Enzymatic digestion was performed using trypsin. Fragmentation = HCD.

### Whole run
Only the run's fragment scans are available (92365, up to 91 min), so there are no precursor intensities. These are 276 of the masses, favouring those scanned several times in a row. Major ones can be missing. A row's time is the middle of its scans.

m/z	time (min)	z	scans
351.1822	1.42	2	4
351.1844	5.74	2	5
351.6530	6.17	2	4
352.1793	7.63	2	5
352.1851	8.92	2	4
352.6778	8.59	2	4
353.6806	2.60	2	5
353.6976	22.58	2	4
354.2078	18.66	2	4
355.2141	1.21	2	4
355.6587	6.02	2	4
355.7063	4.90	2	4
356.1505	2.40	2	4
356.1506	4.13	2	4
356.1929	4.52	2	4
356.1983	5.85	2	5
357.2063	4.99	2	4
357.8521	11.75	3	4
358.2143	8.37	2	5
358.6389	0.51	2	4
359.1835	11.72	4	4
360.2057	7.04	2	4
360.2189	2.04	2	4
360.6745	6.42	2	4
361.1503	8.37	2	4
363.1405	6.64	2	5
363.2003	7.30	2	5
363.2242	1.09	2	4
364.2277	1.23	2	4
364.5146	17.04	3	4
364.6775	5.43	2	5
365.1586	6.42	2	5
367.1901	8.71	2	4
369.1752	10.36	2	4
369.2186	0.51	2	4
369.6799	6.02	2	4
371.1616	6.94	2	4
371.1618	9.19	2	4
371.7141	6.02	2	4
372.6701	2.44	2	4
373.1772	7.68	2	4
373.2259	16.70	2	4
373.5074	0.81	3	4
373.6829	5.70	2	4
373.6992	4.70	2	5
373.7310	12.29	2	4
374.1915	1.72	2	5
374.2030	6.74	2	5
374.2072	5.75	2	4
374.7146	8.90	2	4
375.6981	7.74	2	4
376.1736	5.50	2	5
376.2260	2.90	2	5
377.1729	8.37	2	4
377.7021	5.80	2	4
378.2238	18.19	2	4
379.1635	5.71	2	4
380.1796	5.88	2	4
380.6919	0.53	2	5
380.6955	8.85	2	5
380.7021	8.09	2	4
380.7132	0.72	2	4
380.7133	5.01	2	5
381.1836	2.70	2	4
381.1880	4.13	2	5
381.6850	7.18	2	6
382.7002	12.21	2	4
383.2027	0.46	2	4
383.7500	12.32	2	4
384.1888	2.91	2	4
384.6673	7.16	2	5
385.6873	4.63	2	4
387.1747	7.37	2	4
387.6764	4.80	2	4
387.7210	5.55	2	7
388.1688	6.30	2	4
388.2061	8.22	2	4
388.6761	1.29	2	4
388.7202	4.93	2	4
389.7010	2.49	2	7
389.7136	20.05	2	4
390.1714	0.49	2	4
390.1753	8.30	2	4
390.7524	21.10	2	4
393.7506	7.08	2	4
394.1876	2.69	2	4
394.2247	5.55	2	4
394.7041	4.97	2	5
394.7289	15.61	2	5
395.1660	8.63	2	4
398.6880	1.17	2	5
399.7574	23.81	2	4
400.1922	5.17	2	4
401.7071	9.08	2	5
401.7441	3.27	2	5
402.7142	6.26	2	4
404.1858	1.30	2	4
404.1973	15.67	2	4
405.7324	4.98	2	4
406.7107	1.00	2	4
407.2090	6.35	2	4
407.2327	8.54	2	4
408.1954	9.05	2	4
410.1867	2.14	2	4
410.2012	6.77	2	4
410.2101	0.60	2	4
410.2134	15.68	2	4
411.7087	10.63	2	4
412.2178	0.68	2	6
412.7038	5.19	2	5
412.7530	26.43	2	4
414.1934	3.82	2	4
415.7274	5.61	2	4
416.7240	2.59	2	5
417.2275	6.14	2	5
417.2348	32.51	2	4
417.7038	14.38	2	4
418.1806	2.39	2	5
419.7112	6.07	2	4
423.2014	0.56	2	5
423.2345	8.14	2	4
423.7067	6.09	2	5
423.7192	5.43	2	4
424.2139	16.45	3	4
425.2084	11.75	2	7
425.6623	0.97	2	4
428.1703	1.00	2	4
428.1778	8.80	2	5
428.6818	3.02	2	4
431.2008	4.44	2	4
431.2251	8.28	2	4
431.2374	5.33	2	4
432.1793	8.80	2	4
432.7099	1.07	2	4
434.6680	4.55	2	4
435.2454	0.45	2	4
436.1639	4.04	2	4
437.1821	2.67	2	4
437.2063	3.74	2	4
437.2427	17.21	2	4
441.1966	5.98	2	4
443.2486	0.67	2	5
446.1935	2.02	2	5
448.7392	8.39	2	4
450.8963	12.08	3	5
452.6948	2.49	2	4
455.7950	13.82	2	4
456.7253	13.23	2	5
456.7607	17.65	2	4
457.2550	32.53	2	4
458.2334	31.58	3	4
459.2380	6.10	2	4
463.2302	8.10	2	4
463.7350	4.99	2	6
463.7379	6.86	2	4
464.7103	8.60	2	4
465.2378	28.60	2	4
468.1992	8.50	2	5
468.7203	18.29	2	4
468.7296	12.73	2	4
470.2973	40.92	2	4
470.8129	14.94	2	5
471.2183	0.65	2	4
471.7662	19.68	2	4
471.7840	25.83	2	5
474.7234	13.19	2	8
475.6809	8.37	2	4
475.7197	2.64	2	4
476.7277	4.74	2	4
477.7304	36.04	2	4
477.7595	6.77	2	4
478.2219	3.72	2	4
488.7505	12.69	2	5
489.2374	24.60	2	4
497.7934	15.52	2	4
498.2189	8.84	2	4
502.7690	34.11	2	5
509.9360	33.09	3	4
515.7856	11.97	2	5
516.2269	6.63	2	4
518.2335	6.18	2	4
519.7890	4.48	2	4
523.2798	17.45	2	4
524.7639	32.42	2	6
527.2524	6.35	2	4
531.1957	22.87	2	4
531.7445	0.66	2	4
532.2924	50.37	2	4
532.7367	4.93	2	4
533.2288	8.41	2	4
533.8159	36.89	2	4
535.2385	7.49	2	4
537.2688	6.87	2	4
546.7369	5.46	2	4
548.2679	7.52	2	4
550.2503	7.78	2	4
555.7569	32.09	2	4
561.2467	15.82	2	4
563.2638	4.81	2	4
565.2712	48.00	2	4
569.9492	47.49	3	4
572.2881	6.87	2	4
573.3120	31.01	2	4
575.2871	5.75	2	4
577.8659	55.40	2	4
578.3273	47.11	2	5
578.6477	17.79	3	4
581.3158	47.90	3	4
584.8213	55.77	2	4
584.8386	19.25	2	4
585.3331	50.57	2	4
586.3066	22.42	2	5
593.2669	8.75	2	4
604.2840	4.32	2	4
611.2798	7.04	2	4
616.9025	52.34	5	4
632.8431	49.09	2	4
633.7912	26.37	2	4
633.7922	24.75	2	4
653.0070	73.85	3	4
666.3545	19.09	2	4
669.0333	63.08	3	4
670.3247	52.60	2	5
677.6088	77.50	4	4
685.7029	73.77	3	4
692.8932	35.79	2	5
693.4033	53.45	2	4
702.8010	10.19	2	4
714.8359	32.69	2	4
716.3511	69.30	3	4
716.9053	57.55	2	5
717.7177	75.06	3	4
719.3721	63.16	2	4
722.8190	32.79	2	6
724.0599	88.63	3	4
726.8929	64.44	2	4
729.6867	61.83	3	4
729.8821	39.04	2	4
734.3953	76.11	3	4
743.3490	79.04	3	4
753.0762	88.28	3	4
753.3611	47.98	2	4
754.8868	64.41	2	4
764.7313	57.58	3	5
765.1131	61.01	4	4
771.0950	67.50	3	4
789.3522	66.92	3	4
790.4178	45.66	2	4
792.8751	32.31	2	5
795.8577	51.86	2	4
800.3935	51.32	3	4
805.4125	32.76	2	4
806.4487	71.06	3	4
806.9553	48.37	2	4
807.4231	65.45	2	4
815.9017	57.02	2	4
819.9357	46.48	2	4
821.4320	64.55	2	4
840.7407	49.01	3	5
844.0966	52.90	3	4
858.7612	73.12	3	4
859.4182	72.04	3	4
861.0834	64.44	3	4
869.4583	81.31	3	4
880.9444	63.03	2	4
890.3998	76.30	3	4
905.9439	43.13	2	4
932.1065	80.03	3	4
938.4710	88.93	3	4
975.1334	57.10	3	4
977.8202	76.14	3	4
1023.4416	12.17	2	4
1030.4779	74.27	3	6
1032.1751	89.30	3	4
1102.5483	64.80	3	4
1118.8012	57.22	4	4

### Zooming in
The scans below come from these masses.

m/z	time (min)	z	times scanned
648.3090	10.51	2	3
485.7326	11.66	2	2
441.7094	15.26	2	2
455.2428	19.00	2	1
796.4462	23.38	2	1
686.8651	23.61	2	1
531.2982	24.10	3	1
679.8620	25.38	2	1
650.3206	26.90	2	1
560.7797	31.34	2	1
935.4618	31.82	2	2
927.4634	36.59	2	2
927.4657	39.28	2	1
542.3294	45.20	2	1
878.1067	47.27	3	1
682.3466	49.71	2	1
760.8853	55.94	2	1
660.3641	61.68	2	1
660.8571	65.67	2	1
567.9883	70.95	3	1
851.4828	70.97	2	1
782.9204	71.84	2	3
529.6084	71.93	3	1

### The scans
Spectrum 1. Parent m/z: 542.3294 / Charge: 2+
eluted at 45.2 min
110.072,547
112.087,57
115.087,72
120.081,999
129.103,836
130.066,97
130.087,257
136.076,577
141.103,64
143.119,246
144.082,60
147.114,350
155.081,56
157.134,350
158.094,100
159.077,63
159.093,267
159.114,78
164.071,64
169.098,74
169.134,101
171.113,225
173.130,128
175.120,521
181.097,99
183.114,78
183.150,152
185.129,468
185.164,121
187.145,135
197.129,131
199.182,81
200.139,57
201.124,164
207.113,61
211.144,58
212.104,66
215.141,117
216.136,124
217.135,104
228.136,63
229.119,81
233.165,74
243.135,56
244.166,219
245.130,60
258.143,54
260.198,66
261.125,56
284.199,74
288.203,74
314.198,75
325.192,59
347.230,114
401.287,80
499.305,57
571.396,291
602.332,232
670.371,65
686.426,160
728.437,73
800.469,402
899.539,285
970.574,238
Possible sequences:
#1 IAVNDGILLR - 98%
Interpreted peaks: 175.120: y(1); 288.203: y(2); 401.287: y(3); 571.396: y(5); 686.426: y(6); 800.469: y(7); 899.539: y(8); 970.574: y(9); 185.129: b(2); 284.199: b(3); 158.094: y(1)-NH3; 157.134: a(2); 112.087: R-NH3 immonium

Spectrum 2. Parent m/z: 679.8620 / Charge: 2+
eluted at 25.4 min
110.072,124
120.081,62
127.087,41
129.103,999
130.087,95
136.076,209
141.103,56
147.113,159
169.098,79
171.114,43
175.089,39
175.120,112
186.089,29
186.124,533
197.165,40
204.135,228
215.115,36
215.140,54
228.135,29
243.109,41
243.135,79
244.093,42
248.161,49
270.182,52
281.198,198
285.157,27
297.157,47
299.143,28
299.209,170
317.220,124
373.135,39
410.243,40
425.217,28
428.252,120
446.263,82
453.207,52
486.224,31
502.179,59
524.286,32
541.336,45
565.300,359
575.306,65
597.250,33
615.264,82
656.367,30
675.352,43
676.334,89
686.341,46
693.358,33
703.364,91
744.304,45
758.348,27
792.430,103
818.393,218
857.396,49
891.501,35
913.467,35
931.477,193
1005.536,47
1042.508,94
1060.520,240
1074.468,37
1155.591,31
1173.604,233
Possible sequences:
#1 GKLEIDQEELGK - 99%
Interpreted peaks: 147.113: y(1); 204.135: y(2); 317.220: y(3); 446.263: y(4); 575.306: y(5); 703.364: y(6); 818.393: y(7); 931.477: y(8); 1060.520: y(9); 1173.604: y(10); 186.124: b(2); 299.209: b(3); 428.252: b(4); 541.336: b(5); 656.367: b(6); 913.467: b(8); 1042.508: b(9); 1155.591: b(10); 129.103: y(1)-H2O; 130.087: y(1)-NH3; 686.341: y(6)-NH3; 169.098: b(2)-NH3; 281.198: b(3)-H2O; 410.243: b(4)-H2O; 171.114: internal LG; 215.140: internal LE-CO; 243.135: internal LE; 244.093: internal DQ; 373.135: internal DQE; 486.224: internal EIDQ; 502.179: internal DQEE

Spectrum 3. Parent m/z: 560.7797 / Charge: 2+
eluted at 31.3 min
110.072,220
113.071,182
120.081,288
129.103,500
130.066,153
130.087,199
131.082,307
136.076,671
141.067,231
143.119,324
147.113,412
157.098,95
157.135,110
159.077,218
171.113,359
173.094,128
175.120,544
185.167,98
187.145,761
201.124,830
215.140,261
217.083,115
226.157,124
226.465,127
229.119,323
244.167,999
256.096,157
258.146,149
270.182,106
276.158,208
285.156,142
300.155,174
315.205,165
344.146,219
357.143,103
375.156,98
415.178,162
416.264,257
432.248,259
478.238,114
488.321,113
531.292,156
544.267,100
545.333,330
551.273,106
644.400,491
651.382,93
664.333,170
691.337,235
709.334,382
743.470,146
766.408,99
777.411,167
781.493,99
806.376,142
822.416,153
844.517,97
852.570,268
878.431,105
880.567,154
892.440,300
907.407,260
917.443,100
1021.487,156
Possible sequences:
#1 VEDIDAYAPK - 99%
Interpreted peaks: 147.113: y(1); 244.167: y(2); 315.205: y(3); 664.333: y(6); 777.411: y(7); 892.440: y(8); 1021.487: y(9); 229.119: b(2); 344.146: b(3); 129.103: y(1)-H2O; 130.087: y(1)-NH3; 226.157: y(2)-H2O; 201.124: a(2); 300.155: internal IDA; 136.076: Y immonium
Further peaks fit a co-eluting peptide: GTDTVVLGVEK, charge 2, m/z 559.31; its peaks: 159.077: b(2); 276.158: y(2); 375.156: b(4); 432.248: y(4); 545.333: y(5); 644.400: y(6); 743.470: y(7); 844.517: y(8)

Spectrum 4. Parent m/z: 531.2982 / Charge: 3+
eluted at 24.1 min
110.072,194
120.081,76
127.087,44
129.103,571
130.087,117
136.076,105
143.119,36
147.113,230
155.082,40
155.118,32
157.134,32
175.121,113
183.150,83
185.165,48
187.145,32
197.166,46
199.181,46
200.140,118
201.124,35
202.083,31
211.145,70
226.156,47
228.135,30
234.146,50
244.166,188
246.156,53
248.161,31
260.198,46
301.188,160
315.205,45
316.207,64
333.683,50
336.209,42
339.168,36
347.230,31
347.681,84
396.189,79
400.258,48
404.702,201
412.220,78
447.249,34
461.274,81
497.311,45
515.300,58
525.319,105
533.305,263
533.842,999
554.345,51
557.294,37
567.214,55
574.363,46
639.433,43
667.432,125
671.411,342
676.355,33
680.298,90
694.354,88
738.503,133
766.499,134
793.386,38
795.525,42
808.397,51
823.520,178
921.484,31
Possible sequences:
#1 KLAEDHNIPLSNIK - 70%
#2 KIAEDHNIPLSNIK - 30%
These differ only by I and L, which have the same mass.
Interpreted peaks for the first candidate: 147.113: y(1); 260.198: y(2); 461.274: y(4); 574.363: y(5); 671.411: y(6); 336.209: y(6)^2+; 557.294: b(5); 694.354: b(6); 347.681: b(6)^2+; 808.397: b(7); 404.702: b(7)^2+; 921.484: b(8); 129.103: y(1)-H2O; 130.087: y(1)-NH3; 339.168: b(6)-NH3^2+; 396.189: b(7)-NH3^2+; 412.220: internal PLSN; 110.072: H immonium

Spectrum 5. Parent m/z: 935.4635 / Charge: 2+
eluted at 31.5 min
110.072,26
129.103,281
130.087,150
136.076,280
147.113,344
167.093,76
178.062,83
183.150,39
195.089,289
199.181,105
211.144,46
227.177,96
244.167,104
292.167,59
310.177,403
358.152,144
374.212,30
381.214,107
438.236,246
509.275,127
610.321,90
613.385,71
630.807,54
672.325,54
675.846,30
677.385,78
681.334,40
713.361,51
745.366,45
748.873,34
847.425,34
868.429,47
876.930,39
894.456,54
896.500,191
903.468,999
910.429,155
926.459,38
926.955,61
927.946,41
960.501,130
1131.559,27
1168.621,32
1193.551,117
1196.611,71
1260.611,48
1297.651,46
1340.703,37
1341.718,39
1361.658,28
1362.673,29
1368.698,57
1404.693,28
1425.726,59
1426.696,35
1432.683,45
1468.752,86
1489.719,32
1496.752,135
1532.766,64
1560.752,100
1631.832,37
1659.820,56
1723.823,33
Possible sequences:
#1 ILM[Oxidation]FRPADGNETAGAYK - 99%
Interpreted peaks: 147.113: y(1); 310.177: y(2); 381.214: y(3); 438.236: y(4); 509.275: y(5); 610.321: y(6); 910.429: y(9); 1193.551: y(12); 227.177: b(2); 374.212: b(3); 677.385: b(5); 960.501: b(8); 1131.559: b(10); 1260.611: b(11); 630.807: b(11)^2+; 1361.658: b(12); 681.334: b(12)^2+; 1432.683: b(13); 1489.719: b(14); 745.366: b(14)^2+; 1560.752: b(15); 1723.823: b(16); 129.103: y(1)-H2O; 130.087: y(1)-NH3; 292.167: y(2)-H2O; 613.385: b(5)-CH4SO; 896.500: b(8)-CH4SO; 1196.611: b(11)-CH4SO; 1297.651: b(12)-CH4SO; 672.325: b(12)-H2O^2+; 1368.698: b(13)-CH4SO; 1425.726: b(14)-CH4SO; 1496.752: b(15)-CH4SO; 1659.820: b(16)-CH4SO; 199.181: a(2); 1404.693: a(13); 1532.766: a(15); 903.468: parent-CH4SO^2+; 926.459: parent-H2O^2+; 926.955: parent-NH3^2+; 136.076: Y immonium; 1362.673: b(12) iso1

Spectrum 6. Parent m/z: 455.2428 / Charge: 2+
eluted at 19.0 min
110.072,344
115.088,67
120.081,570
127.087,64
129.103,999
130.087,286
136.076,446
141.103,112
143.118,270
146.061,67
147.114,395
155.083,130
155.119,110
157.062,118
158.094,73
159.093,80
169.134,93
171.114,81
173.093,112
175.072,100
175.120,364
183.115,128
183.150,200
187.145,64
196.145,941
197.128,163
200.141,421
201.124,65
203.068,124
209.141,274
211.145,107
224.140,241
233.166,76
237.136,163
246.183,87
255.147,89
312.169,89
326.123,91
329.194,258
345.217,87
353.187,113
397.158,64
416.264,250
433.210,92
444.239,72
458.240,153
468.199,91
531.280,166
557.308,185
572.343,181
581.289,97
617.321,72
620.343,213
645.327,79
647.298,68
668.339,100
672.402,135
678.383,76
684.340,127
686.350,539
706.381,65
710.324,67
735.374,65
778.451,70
Possible sequences: no confident match

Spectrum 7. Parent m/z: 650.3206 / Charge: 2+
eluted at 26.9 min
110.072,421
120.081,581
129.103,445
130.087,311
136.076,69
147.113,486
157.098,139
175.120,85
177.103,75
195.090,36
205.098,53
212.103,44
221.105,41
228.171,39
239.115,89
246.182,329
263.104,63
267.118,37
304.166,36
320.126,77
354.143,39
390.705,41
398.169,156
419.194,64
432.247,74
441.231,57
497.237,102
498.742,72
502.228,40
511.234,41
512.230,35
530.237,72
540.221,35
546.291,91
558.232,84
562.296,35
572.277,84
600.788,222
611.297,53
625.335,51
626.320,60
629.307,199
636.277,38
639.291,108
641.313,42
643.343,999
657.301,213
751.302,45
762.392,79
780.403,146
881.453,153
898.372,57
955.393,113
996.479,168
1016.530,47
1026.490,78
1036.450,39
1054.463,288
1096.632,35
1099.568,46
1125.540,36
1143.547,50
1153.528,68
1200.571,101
Possible sequences:
#1 VGFDTHPNGEVK - 99%
Interpreted peaks: 147.113: y(1); 246.182: y(2); 432.247: y(4); 546.291: y(5); 643.343: y(6); 780.403: y(7); 390.705: y(7)^2+; 881.453: y(8); 441.231: y(8)^2+; 996.479: y(9); 498.742: y(9)^2+; 1143.547: y(10); 572.277: y(10)^2+; 1200.571: y(11); 600.788: y(11)^2+; 157.098: b(2); 304.166: b(3); 419.194: b(4); 657.301: b(6); 1054.463: b(10); 1153.528: b(11); 130.087: y(1)-NH3; 228.171: y(2)-H2O; 625.335: y(6)-H2O; 626.320: y(6)-NH3; 762.392: y(7)-H2O; 1125.540: y(10)-H2O; 502.228: b(5)-H2O; 639.291: b(6)-H2O; 1036.450: b(10)-H2O; 129.103: a(2); 629.307: a(6); 641.313: parent-H2O^2+; 177.103: internal GF-CO; 205.098: internal GF; 212.103: internal PN; 221.105: internal TH-H2O; 239.115: internal TH; 263.104: internal FD; 320.126: internal GFD; 354.143: internal DTH; 398.169: internal PNGE; 497.237: internal PNGEV; 110.072: H immonium; 120.081: F immonium

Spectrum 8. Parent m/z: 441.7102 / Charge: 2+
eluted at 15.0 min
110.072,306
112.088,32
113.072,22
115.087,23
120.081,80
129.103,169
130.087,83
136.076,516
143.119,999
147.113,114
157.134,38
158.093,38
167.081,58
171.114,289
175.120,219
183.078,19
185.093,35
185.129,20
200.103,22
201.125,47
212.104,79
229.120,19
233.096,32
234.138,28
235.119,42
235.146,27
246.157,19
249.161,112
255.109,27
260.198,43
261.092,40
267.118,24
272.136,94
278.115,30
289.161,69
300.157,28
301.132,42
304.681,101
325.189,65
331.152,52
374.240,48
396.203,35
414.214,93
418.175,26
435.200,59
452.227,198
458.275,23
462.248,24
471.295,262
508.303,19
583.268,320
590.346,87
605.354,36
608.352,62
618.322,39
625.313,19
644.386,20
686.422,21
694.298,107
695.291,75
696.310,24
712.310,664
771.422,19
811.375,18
Possible sequences:
#1 AVEMYNR - 99%
Interpreted peaks: 175.120: y(1); 289.161: y(2); 452.227: y(3); 583.268: y(4); 712.310: y(5); 811.375: y(6); 171.114: b(2); 300.157: b(3); 158.093: y(1)-NH3; 272.136: y(2)-NH3; 435.200: y(3)-NH3; 694.298: y(5)-H2O; 695.291: y(5)-NH3; 143.119: a(2); 201.125: internal VE-CO; 229.120: internal VE; 233.096: internal EM-CO; 261.092: internal EM; 278.115: internal YN; 112.088: R-NH3 immonium; 136.076: Y immonium

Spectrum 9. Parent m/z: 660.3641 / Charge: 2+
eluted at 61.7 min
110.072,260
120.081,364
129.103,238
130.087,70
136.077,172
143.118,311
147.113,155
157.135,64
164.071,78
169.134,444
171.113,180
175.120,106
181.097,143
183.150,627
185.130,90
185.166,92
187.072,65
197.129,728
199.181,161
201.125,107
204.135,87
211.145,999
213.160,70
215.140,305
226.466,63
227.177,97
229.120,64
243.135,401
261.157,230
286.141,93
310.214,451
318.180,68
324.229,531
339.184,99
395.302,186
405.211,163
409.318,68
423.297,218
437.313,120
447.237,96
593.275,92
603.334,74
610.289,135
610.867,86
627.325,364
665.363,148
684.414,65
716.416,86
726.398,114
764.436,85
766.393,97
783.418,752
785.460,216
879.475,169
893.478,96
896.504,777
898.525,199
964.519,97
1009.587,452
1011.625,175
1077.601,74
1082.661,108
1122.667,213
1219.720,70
Possible sequences:
#1 LELAEVFLSNGK - 99%
Interpreted peaks: 147.113: y(1); 204.135: y(2); 318.180: y(3); 405.211: y(4); 665.363: y(6); 764.436: y(7); 893.478: y(8); 447.237: y(8)^2+; 964.519: y(9); 1077.601: y(10); 243.135: b(2); 129.103: y(1)-H2O; 130.087: y(1)-NH3; 215.140: a(2); 120.081: F immonium

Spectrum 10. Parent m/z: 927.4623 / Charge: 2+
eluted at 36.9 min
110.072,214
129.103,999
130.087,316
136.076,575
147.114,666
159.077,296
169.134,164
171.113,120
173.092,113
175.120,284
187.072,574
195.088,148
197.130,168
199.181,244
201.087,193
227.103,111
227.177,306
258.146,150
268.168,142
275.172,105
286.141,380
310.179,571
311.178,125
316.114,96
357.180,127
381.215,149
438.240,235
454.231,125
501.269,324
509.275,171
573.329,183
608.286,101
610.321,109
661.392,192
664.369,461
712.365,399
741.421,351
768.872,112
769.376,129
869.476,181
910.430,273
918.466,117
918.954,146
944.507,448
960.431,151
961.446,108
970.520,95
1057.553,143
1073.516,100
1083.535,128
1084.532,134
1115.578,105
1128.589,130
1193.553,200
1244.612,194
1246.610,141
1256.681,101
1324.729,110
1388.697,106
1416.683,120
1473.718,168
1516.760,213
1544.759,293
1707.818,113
Relative to scan 5, the neutral mass is about 16.00 Da lighter. Recurring here: that scan's y(1), y(2), y(3), y(4), y(5), y(6), y(9) and y(12). Shifted by that mass: scan 5's b(5) to 661.392, b(8) to 944.507, b(10) to 1115.578, b(11) to 1244.612, b(13) to 1416.683.
Possible sequences:
#1 ILMFRPADGNETAGAYK - 99%
Interpreted peaks: 147.114: y(1); 310.179: y(2); 381.215: y(3); 438.240: y(4); 509.275: y(5); 610.321: y(6); 910.430: y(9); 1193.553: y(12); 227.177: b(2); 661.392: b(5); 944.507: b(8); 501.269: b(9)^2+; 1115.578: b(10); 1244.612: b(11); 1416.683: b(13); 1473.718: b(14); 1544.759: b(15); 1707.818: b(16); 129.103: y(1)-H2O; 130.087: y(1)-NH3; 741.421: b(6)-NH3; 199.181: a(2); 1516.760: a(15); 918.466: parent-H2O^2+; 918.954: parent-NH3^2+; 159.077: internal AD-CO; 173.092: internal TA; 187.072: internal AD; 136.076: Y immonium

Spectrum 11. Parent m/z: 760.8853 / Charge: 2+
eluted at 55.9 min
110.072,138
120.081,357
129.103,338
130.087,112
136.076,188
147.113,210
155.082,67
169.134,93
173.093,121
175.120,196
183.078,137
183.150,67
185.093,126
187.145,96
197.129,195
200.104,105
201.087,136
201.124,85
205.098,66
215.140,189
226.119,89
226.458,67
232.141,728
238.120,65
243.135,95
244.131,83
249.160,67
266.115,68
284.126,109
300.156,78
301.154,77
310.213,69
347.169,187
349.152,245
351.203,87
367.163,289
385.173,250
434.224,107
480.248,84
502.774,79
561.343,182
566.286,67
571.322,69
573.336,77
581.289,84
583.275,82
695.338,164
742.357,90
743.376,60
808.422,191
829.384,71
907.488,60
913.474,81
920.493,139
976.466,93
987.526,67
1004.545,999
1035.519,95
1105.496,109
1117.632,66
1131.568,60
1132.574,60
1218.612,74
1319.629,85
Possible sequences:
#1 ELDKDPFDPLGFK - 99%
Interpreted peaks: 147.113: y(1); 351.203: y(3); 561.343: y(5); 920.493: y(8); 1035.519: y(9); 243.135: b(2); 129.103: y(1)-H2O; 130.087: y(1)-NH3; 583.275: b(5)-H2O; 215.140: a(2); 120.081: F immonium

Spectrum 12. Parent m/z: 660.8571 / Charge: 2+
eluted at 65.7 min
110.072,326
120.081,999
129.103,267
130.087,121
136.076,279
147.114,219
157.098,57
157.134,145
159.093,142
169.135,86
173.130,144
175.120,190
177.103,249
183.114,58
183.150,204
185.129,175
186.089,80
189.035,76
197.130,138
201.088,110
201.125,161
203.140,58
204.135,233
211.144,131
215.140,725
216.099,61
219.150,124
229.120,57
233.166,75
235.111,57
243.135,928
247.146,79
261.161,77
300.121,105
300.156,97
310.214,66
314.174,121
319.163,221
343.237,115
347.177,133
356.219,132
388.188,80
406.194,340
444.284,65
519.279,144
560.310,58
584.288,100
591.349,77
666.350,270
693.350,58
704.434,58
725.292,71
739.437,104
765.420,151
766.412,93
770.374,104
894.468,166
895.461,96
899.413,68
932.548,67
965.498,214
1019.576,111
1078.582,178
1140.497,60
Relative to scan 9, the neutral mass is about 0.99 Da heavier. The peaks in common include scan 9's b(2), y(1) and y(2). Moved by the same mass: scan 9's y(3) to 319.163, y(4) to 406.194, y(6) to 666.350, y(7) to 765.420, y(8) to 894.468.
Possible sequences:
#1 LELAEVFLSN[Deamidated]GK - 99%
Interpreted peaks: 147.114: y(1); 204.135: y(2); 319.163: y(3); 406.194: y(4); 519.279: y(5); 666.350: y(6); 765.420: y(7); 894.468: y(8); 965.498: y(9); 1078.582: y(10); 243.135: b(2); 356.219: b(3); 129.103: y(1)-H2O; 130.087: y(1)-NH3; 388.188: y(4)-H2O; 215.140: a(2); 157.134: internal LA-CO; 173.130: internal LS-CO; 183.114: internal LS-H2O; 185.129: internal LA; 201.088: internal AE; 201.125: internal LS; 219.150: internal VF-CO; 229.120: internal EV; 233.166: internal FL-CO; 247.146: internal VF; 261.161: internal FL; 300.156: internal AEV; 314.174: internal ELA; 120.081: F immonium

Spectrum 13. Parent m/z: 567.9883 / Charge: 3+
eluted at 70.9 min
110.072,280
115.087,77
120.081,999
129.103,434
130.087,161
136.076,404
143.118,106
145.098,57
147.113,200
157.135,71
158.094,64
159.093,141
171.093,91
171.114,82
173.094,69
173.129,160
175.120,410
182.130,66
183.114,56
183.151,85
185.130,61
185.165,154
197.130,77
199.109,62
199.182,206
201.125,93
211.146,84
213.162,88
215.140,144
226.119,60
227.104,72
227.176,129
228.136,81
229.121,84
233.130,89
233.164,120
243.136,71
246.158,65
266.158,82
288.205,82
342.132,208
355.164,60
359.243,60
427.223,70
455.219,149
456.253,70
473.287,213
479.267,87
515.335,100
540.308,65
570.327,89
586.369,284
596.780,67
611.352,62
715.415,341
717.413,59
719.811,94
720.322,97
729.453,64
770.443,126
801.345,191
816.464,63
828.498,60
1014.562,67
Possible sequences:
#1 ILVNTFDALELNALR - 99%
Interpreted peaks: 175.120: y(1); 288.205: y(2); 359.243: y(3); 473.287: y(4); 586.369: y(5); 715.415: y(6); 828.498: y(7); 1014.562: y(9); 227.176: b(2); 158.094: y(1)-NH3; 456.253: y(4)-NH3; 199.182: a(2); 120.081: F immonium

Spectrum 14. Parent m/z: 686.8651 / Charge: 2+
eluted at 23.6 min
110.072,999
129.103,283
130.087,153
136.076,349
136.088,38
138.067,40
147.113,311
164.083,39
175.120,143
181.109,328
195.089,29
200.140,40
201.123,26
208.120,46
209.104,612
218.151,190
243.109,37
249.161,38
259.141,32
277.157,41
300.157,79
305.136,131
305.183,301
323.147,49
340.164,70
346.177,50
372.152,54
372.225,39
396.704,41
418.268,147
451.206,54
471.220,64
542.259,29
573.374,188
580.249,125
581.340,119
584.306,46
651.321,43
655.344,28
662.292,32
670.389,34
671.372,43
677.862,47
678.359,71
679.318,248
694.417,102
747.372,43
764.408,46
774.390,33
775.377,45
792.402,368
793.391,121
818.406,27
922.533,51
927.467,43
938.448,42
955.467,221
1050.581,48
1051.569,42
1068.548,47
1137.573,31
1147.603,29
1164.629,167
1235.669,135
Possible sequences:
#1 HANQEVLYLSAK - 99%
Interpreted peaks: 147.113: y(1); 218.151: y(2); 305.183: y(3); 418.268: y(4); 694.417: y(6); 922.533: y(8); 1050.581: y(9); 1164.629: y(10); 1235.669: y(11); 209.104: b(2); 323.147: b(3); 451.206: b(4); 580.249: b(5); 679.318: b(6); 340.164: b(6)^2+; 792.402: b(7); 396.704: b(7)^2+; 955.467: b(8); 1068.548: b(9); 129.103: y(1)-H2O; 130.087: y(1)-NH3; 200.140: y(2)-H2O; 201.123: y(2)-NH3; 1147.603: y(10)-NH3; 305.136: b(3)-H2O; 662.292: b(6)-NH3; 774.390: b(7)-H2O; 775.377: b(7)-NH3; 938.448: b(8)-NH3; 1137.573: b(10)-H2O; 181.109: a(2); 651.321: a(6); 764.408: a(7); 927.467: a(8); 677.862: parent-H2O^2+; 678.359: parent-NH3^2+; 243.109: internal NQ; 249.161: internal LY-CO; 277.157: internal LY; 372.152: internal NQE; 471.220: internal NQEV; 110.072: H immonium; 136.076: Y immonium

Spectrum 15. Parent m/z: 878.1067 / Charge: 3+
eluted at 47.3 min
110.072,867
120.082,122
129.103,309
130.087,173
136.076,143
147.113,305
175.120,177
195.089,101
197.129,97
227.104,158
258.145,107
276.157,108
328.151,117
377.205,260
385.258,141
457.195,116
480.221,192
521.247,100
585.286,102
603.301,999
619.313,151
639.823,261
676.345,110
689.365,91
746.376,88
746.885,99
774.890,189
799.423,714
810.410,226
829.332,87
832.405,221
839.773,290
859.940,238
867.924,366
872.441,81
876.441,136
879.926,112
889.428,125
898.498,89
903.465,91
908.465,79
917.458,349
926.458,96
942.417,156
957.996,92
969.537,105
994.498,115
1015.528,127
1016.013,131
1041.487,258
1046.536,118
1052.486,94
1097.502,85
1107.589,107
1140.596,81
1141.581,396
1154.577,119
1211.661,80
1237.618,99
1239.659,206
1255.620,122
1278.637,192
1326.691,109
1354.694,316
Possible sequences:
#1 DPEDRTDLVITVHGDAVPVPETEK - 99%
Interpreted peaks: 147.113: y(1); 276.157: y(2); 377.205: y(3); 603.301: y(5); 799.423: y(7); 898.498: y(8); 969.537: y(9); 1141.581: y(11); 1278.637: y(12); 639.823: y(12)^2+; 689.365: y(13)^2+; 839.773: y(23)^3+; 829.332: b(7); 942.417: b(8); 1041.487: b(9); 521.247: b(9)^2+; 1154.577: b(10); 1255.620: b(11); 1354.694: b(12); 746.376: b(13)^2+; 774.890: b(14)^2+; 832.405: b(15)^2+; 867.924: b(16)^2+; 917.458: b(17)^2+; 1015.528: b(19)^2+; 129.103: y(1)-H2O; 130.087: y(1)-NH3; 258.145: y(2)-H2O; 585.286: y(5)-H2O; 1237.618: b(11)-H2O; 619.313: b(11)-H2O^2+; 1326.691: a(12); 872.441: parent-NH3^3+; 195.089: internal HG; 197.129: internal VP; 227.104: internal PE; 328.151: internal PET; 457.195: internal PETE; 110.072: H immonium

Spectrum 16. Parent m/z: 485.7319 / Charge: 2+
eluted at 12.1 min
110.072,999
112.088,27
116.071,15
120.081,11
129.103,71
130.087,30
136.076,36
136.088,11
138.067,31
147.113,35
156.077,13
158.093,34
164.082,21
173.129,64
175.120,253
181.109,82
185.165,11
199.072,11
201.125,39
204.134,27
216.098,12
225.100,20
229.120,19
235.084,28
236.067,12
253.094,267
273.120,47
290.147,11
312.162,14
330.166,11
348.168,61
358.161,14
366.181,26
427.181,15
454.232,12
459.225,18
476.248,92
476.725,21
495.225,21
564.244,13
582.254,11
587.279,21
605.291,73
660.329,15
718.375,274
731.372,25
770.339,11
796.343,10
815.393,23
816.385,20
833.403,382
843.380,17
Possible sequences:
#1 HDLESVDR - 99%
Interpreted peaks: 175.120: y(1); 290.147: y(2); 476.248: y(4); 605.291: y(5); 718.375: y(6); 833.403: y(7); 253.094: b(2); 366.181: b(3); 495.225: b(4); 582.254: b(5); 796.343: b(7); 158.093: y(1)-NH3; 273.120: y(2)-NH3; 459.225: y(4)-NH3; 587.279: y(5)-H2O; 815.393: y(7)-H2O; 235.084: b(2)-H2O; 348.168: b(3)-H2O; 564.244: b(5)-H2O; 225.100: a(2); 476.725: parent-H2O^2+; 201.125: internal DL-CO; 229.120: internal DL; 330.166: internal LES; 358.161: internal DLE; 110.072: H immonium; 112.088: R-NH3 immonium

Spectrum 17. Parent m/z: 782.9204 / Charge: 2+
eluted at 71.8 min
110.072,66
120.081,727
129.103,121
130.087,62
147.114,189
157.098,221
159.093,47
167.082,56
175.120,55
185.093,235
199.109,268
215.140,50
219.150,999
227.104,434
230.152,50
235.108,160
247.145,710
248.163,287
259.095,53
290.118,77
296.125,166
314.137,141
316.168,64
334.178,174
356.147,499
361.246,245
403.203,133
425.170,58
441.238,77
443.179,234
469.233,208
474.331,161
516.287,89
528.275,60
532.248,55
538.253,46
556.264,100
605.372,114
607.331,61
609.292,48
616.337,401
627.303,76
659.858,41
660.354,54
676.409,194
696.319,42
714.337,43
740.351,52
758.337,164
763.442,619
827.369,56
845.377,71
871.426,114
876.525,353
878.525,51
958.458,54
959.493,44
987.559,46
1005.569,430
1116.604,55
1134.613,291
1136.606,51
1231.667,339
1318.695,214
Possible sequences:
#1 VFSPEEISAMILTK - 99%
Interpreted peaks: 147.114: y(1); 248.163: y(2); 361.246: y(3); 474.331: y(4); 605.372: y(5); 676.409: y(6); 763.442: y(7); 876.525: y(8); 1005.569: y(9); 1134.613: y(10); 1231.667: y(11); 616.337: y(11)^2+; 1318.695: y(12); 659.858: y(12)^2+; 247.145: b(2); 334.178: b(3); 129.103: y(1)-H2O; 130.087: y(1)-NH3; 230.152: y(2)-H2O; 987.559: y(9)-H2O; 1116.604: y(10)-H2O; 607.331: y(11)-H2O^2+; 316.168: b(3)-H2O; 871.426: b(8)-H2O; 219.150: a(2); 157.098: internal SP-CO; 167.082: internal SP-H2O; 185.093: internal SP; 199.109: internal PE-CO; 215.140: internal LT; 227.104: internal PE; 235.108: internal FS; 259.095: internal EE; 290.118: internal SAM; 296.125: internal SPE-H2O; 314.137: internal SPE; 356.147: internal PEE; 403.203: internal ISAM; 443.179: internal SPEE; 469.233: internal PEEI; 556.264: internal PEEIS; 627.303: internal PEEISA; 120.081: F immonium; 660.354: y(12)^2+ iso1

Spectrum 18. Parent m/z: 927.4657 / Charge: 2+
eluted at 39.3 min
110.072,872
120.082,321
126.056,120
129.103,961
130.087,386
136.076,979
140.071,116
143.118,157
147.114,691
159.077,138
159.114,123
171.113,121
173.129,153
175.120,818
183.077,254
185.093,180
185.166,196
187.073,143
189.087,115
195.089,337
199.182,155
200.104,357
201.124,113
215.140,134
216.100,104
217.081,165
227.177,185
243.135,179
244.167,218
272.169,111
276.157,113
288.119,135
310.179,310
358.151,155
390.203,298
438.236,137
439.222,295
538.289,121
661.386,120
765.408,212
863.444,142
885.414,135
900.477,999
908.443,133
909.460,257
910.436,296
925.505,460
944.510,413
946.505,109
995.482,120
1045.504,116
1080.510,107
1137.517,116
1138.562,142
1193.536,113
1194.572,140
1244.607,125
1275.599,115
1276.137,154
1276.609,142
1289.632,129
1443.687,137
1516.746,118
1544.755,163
Same precursor as scan 10, but 2 min later. The peaks in common include that scan's b(8), b(11), b(15), y(1), y(2), y(4), y(9) and y(12).
Possible sequences:
#1 ILMFRPADGNETAGAYK - 90%
Interpreted peaks: 147.114: y(1); 310.179: y(2); 438.236: y(4); 910.436: y(9); 1193.536: y(12); 227.177: b(2); 661.386: b(5); 944.510: b(8); 1244.607: b(11); 1544.755: b(15); 129.103: y(1)-H2O; 130.087: y(1)-NH3; 199.182: a(2); 200.104: internal AGA; 120.082: F immonium; 136.076: Y immonium

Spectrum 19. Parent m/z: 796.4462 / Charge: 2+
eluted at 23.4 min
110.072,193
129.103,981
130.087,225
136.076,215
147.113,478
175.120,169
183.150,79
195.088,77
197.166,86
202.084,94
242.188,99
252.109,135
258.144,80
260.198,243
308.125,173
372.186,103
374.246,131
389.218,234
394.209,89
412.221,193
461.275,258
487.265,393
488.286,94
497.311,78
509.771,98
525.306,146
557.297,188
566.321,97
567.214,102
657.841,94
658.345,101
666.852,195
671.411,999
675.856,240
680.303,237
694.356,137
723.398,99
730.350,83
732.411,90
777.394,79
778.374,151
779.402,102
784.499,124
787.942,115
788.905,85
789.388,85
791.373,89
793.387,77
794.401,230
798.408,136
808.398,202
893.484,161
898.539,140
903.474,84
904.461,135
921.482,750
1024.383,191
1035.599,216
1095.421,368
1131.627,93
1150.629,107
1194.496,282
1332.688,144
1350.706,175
Possible sequences:
#1 KLAEDHNIPLSNIK - 70%
#2 KIAEDHNIPLSNIK - 30%
These differ only by I and L, which have the same mass.
Interpreted peaks for the first candidate: 147.113: y(1); 260.198: y(2); 374.246: y(3); 461.275: y(4); 671.411: y(6); 784.499: y(7); 898.539: y(8); 1035.599: y(9); 1150.629: y(10); 1350.706: y(12); 675.856: y(12)^2+; 242.188: b(2); 557.297: b(5); 694.356: b(6); 808.398: b(7); 921.482: b(8); 509.771: b(9)^2+; 1131.627: b(10); 1332.688: b(12); 666.852: b(12)^2+; 723.398: b(13)^2+; 129.103: y(1)-H2O; 130.087: y(1)-NH3; 791.373: b(7)-NH3; 903.474: b(8)-H2O; 904.461: b(8)-NH3; 657.841: b(12)-H2O^2+; 658.345: b(12)-NH3^2+; 893.484: a(8); 202.084: internal SN; 252.109: internal HN; 412.221: internal PLSN; 525.306: internal PLSNI; 110.072: H immonium

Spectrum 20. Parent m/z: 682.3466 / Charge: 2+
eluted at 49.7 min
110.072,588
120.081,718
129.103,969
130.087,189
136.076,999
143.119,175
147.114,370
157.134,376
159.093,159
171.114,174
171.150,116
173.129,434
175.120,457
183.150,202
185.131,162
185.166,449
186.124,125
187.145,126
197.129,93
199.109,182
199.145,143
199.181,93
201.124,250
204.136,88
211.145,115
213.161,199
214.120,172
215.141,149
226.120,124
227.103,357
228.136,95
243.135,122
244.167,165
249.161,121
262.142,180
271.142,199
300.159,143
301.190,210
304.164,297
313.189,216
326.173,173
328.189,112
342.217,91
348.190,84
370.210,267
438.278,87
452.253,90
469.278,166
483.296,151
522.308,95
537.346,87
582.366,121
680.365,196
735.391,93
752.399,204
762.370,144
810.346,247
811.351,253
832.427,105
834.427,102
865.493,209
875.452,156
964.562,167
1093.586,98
Possible sequences:
#1 VSMAVLGEIDGSGK as its M+1 isotope - 60%
#2 another sequence or form - 40%
Interpreted peaks: 147.114: y(1); 204.136: y(2); 348.190: y(4); 762.370: y(8); 875.452: y(9); 129.103: y(1)-H2O; 130.087: y(1)-NH3; 186.124: y(2)-H2O

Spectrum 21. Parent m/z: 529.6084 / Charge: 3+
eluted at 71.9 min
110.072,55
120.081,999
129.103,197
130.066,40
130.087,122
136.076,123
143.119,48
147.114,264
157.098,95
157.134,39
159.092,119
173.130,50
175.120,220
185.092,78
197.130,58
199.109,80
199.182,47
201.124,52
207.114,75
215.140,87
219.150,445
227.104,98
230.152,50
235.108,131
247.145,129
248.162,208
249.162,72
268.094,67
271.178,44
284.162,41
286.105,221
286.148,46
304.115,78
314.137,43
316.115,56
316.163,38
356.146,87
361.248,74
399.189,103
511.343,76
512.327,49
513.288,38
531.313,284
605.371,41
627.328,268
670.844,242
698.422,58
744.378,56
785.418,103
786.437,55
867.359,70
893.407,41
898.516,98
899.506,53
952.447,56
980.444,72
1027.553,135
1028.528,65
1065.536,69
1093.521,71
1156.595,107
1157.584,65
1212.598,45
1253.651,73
Possible sequences: none found

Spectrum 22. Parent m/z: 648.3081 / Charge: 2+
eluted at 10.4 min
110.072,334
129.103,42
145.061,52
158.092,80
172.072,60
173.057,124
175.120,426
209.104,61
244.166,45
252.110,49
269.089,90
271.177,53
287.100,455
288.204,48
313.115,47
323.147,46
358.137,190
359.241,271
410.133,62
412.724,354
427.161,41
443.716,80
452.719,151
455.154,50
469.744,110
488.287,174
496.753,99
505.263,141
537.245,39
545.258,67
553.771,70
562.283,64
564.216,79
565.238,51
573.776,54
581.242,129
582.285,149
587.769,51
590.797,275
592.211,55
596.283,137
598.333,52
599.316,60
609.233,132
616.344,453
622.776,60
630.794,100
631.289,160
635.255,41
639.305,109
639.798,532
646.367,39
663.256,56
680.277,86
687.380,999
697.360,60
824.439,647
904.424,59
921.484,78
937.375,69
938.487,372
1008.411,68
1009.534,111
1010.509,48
Possible sequences:
#1 DGNANHAQEALR - 99%
Interpreted peaks: 175.120: y(1); 288.204: y(2); 359.241: y(3); 488.287: y(4); 616.344: y(5); 687.380: y(6); 824.439: y(7); 412.724: y(7)^2+; 938.487: y(8); 469.744: y(8)^2+; 505.263: y(9)^2+; 562.283: y(10)^2+; 590.797: y(11)^2+; 173.057: b(2); 287.100: b(3); 358.137: b(4); 609.233: b(6); 680.277: b(7); 937.375: b(9); 1008.411: b(10); 158.092: y(1)-NH3; 271.177: y(2)-NH3; 598.333: y(5)-H2O; 599.316: y(5)-NH3; 496.753: y(9)-NH3^2+; 553.771: y(10)-NH3^2+; 582.285: y(11)-NH3^2+; 269.089: b(3)-H2O; 455.154: b(5)-NH3; 592.211: b(6)-NH3; 663.256: b(7)-NH3; 145.061: a(2); 581.242: a(6); 639.305: parent-H2O^2+; 639.798: parent-NH3^2+; 172.072: internal GN; 209.104: internal HA; 252.110: internal NH; 323.147: internal ANH; 110.072: H immonium

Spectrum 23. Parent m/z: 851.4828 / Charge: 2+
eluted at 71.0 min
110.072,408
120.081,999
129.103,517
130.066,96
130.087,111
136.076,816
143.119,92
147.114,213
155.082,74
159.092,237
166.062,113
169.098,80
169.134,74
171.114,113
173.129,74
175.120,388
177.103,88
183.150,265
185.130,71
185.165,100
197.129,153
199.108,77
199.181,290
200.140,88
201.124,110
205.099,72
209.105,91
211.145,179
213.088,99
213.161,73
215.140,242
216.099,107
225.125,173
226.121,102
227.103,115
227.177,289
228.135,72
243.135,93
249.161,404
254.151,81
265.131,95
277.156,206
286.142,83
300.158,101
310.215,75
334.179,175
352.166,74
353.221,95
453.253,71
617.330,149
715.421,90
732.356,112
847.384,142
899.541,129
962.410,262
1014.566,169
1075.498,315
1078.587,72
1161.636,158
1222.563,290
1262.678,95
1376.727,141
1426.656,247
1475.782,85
Same neutral mass as scan 13, in a different charge state and at about the same time. The peaks in common include that scan's b(2), y(1), y(6) and y(9).
Possible sequences:
#1 ILVNTFDALELNALR - 99%
Interpreted peaks: 175.120: y(1); 715.421: y(6); 899.541: y(8); 1014.566: y(9); 1161.636: y(10); 1262.678: y(11); 1376.727: y(12); 1475.782: y(13); 227.177: b(2); 199.181: a(2); 300.158: internal DAL; 120.081: F immonium

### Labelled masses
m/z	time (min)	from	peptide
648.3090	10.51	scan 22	DGNANHAQEALR
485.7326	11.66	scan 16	HDLESVDR
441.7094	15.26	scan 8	AVEMYNR
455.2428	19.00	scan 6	unknown
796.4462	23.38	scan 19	KLAEDHNIPLSNIK (I or L uncertain)
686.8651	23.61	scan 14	HANQEVLYLSAK
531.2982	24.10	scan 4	KLAEDHNIPLSNIK (I or L uncertain)
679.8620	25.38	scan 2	GKLEIDQEELGK
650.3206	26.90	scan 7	VGFDTHPNGEVK
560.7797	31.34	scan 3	VEDIDAYAPK
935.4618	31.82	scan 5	ILM[Oxidation]FRPADGNETAGAYK
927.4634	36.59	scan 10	ILMFRPADGNETAGAYK
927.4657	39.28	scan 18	ILMFRPADGNETAGAYK
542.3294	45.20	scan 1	IAVNDGILLR
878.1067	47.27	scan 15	DPEDRTDLVITVHGDAVPVPETEK
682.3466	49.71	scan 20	VSMAVLGEIDGSGK as its M+1 isotope (uncertain)
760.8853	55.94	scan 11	ELDKDPFDPLGFK
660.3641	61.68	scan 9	LELAEVFLSNGK
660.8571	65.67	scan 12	LELAEVFLSN[Deamidated]GK
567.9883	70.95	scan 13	ILVNTFDALELNALR
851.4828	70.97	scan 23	ILVNTFDALELNALR
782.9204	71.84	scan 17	VFSPEEISAMILTK
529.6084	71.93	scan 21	unknown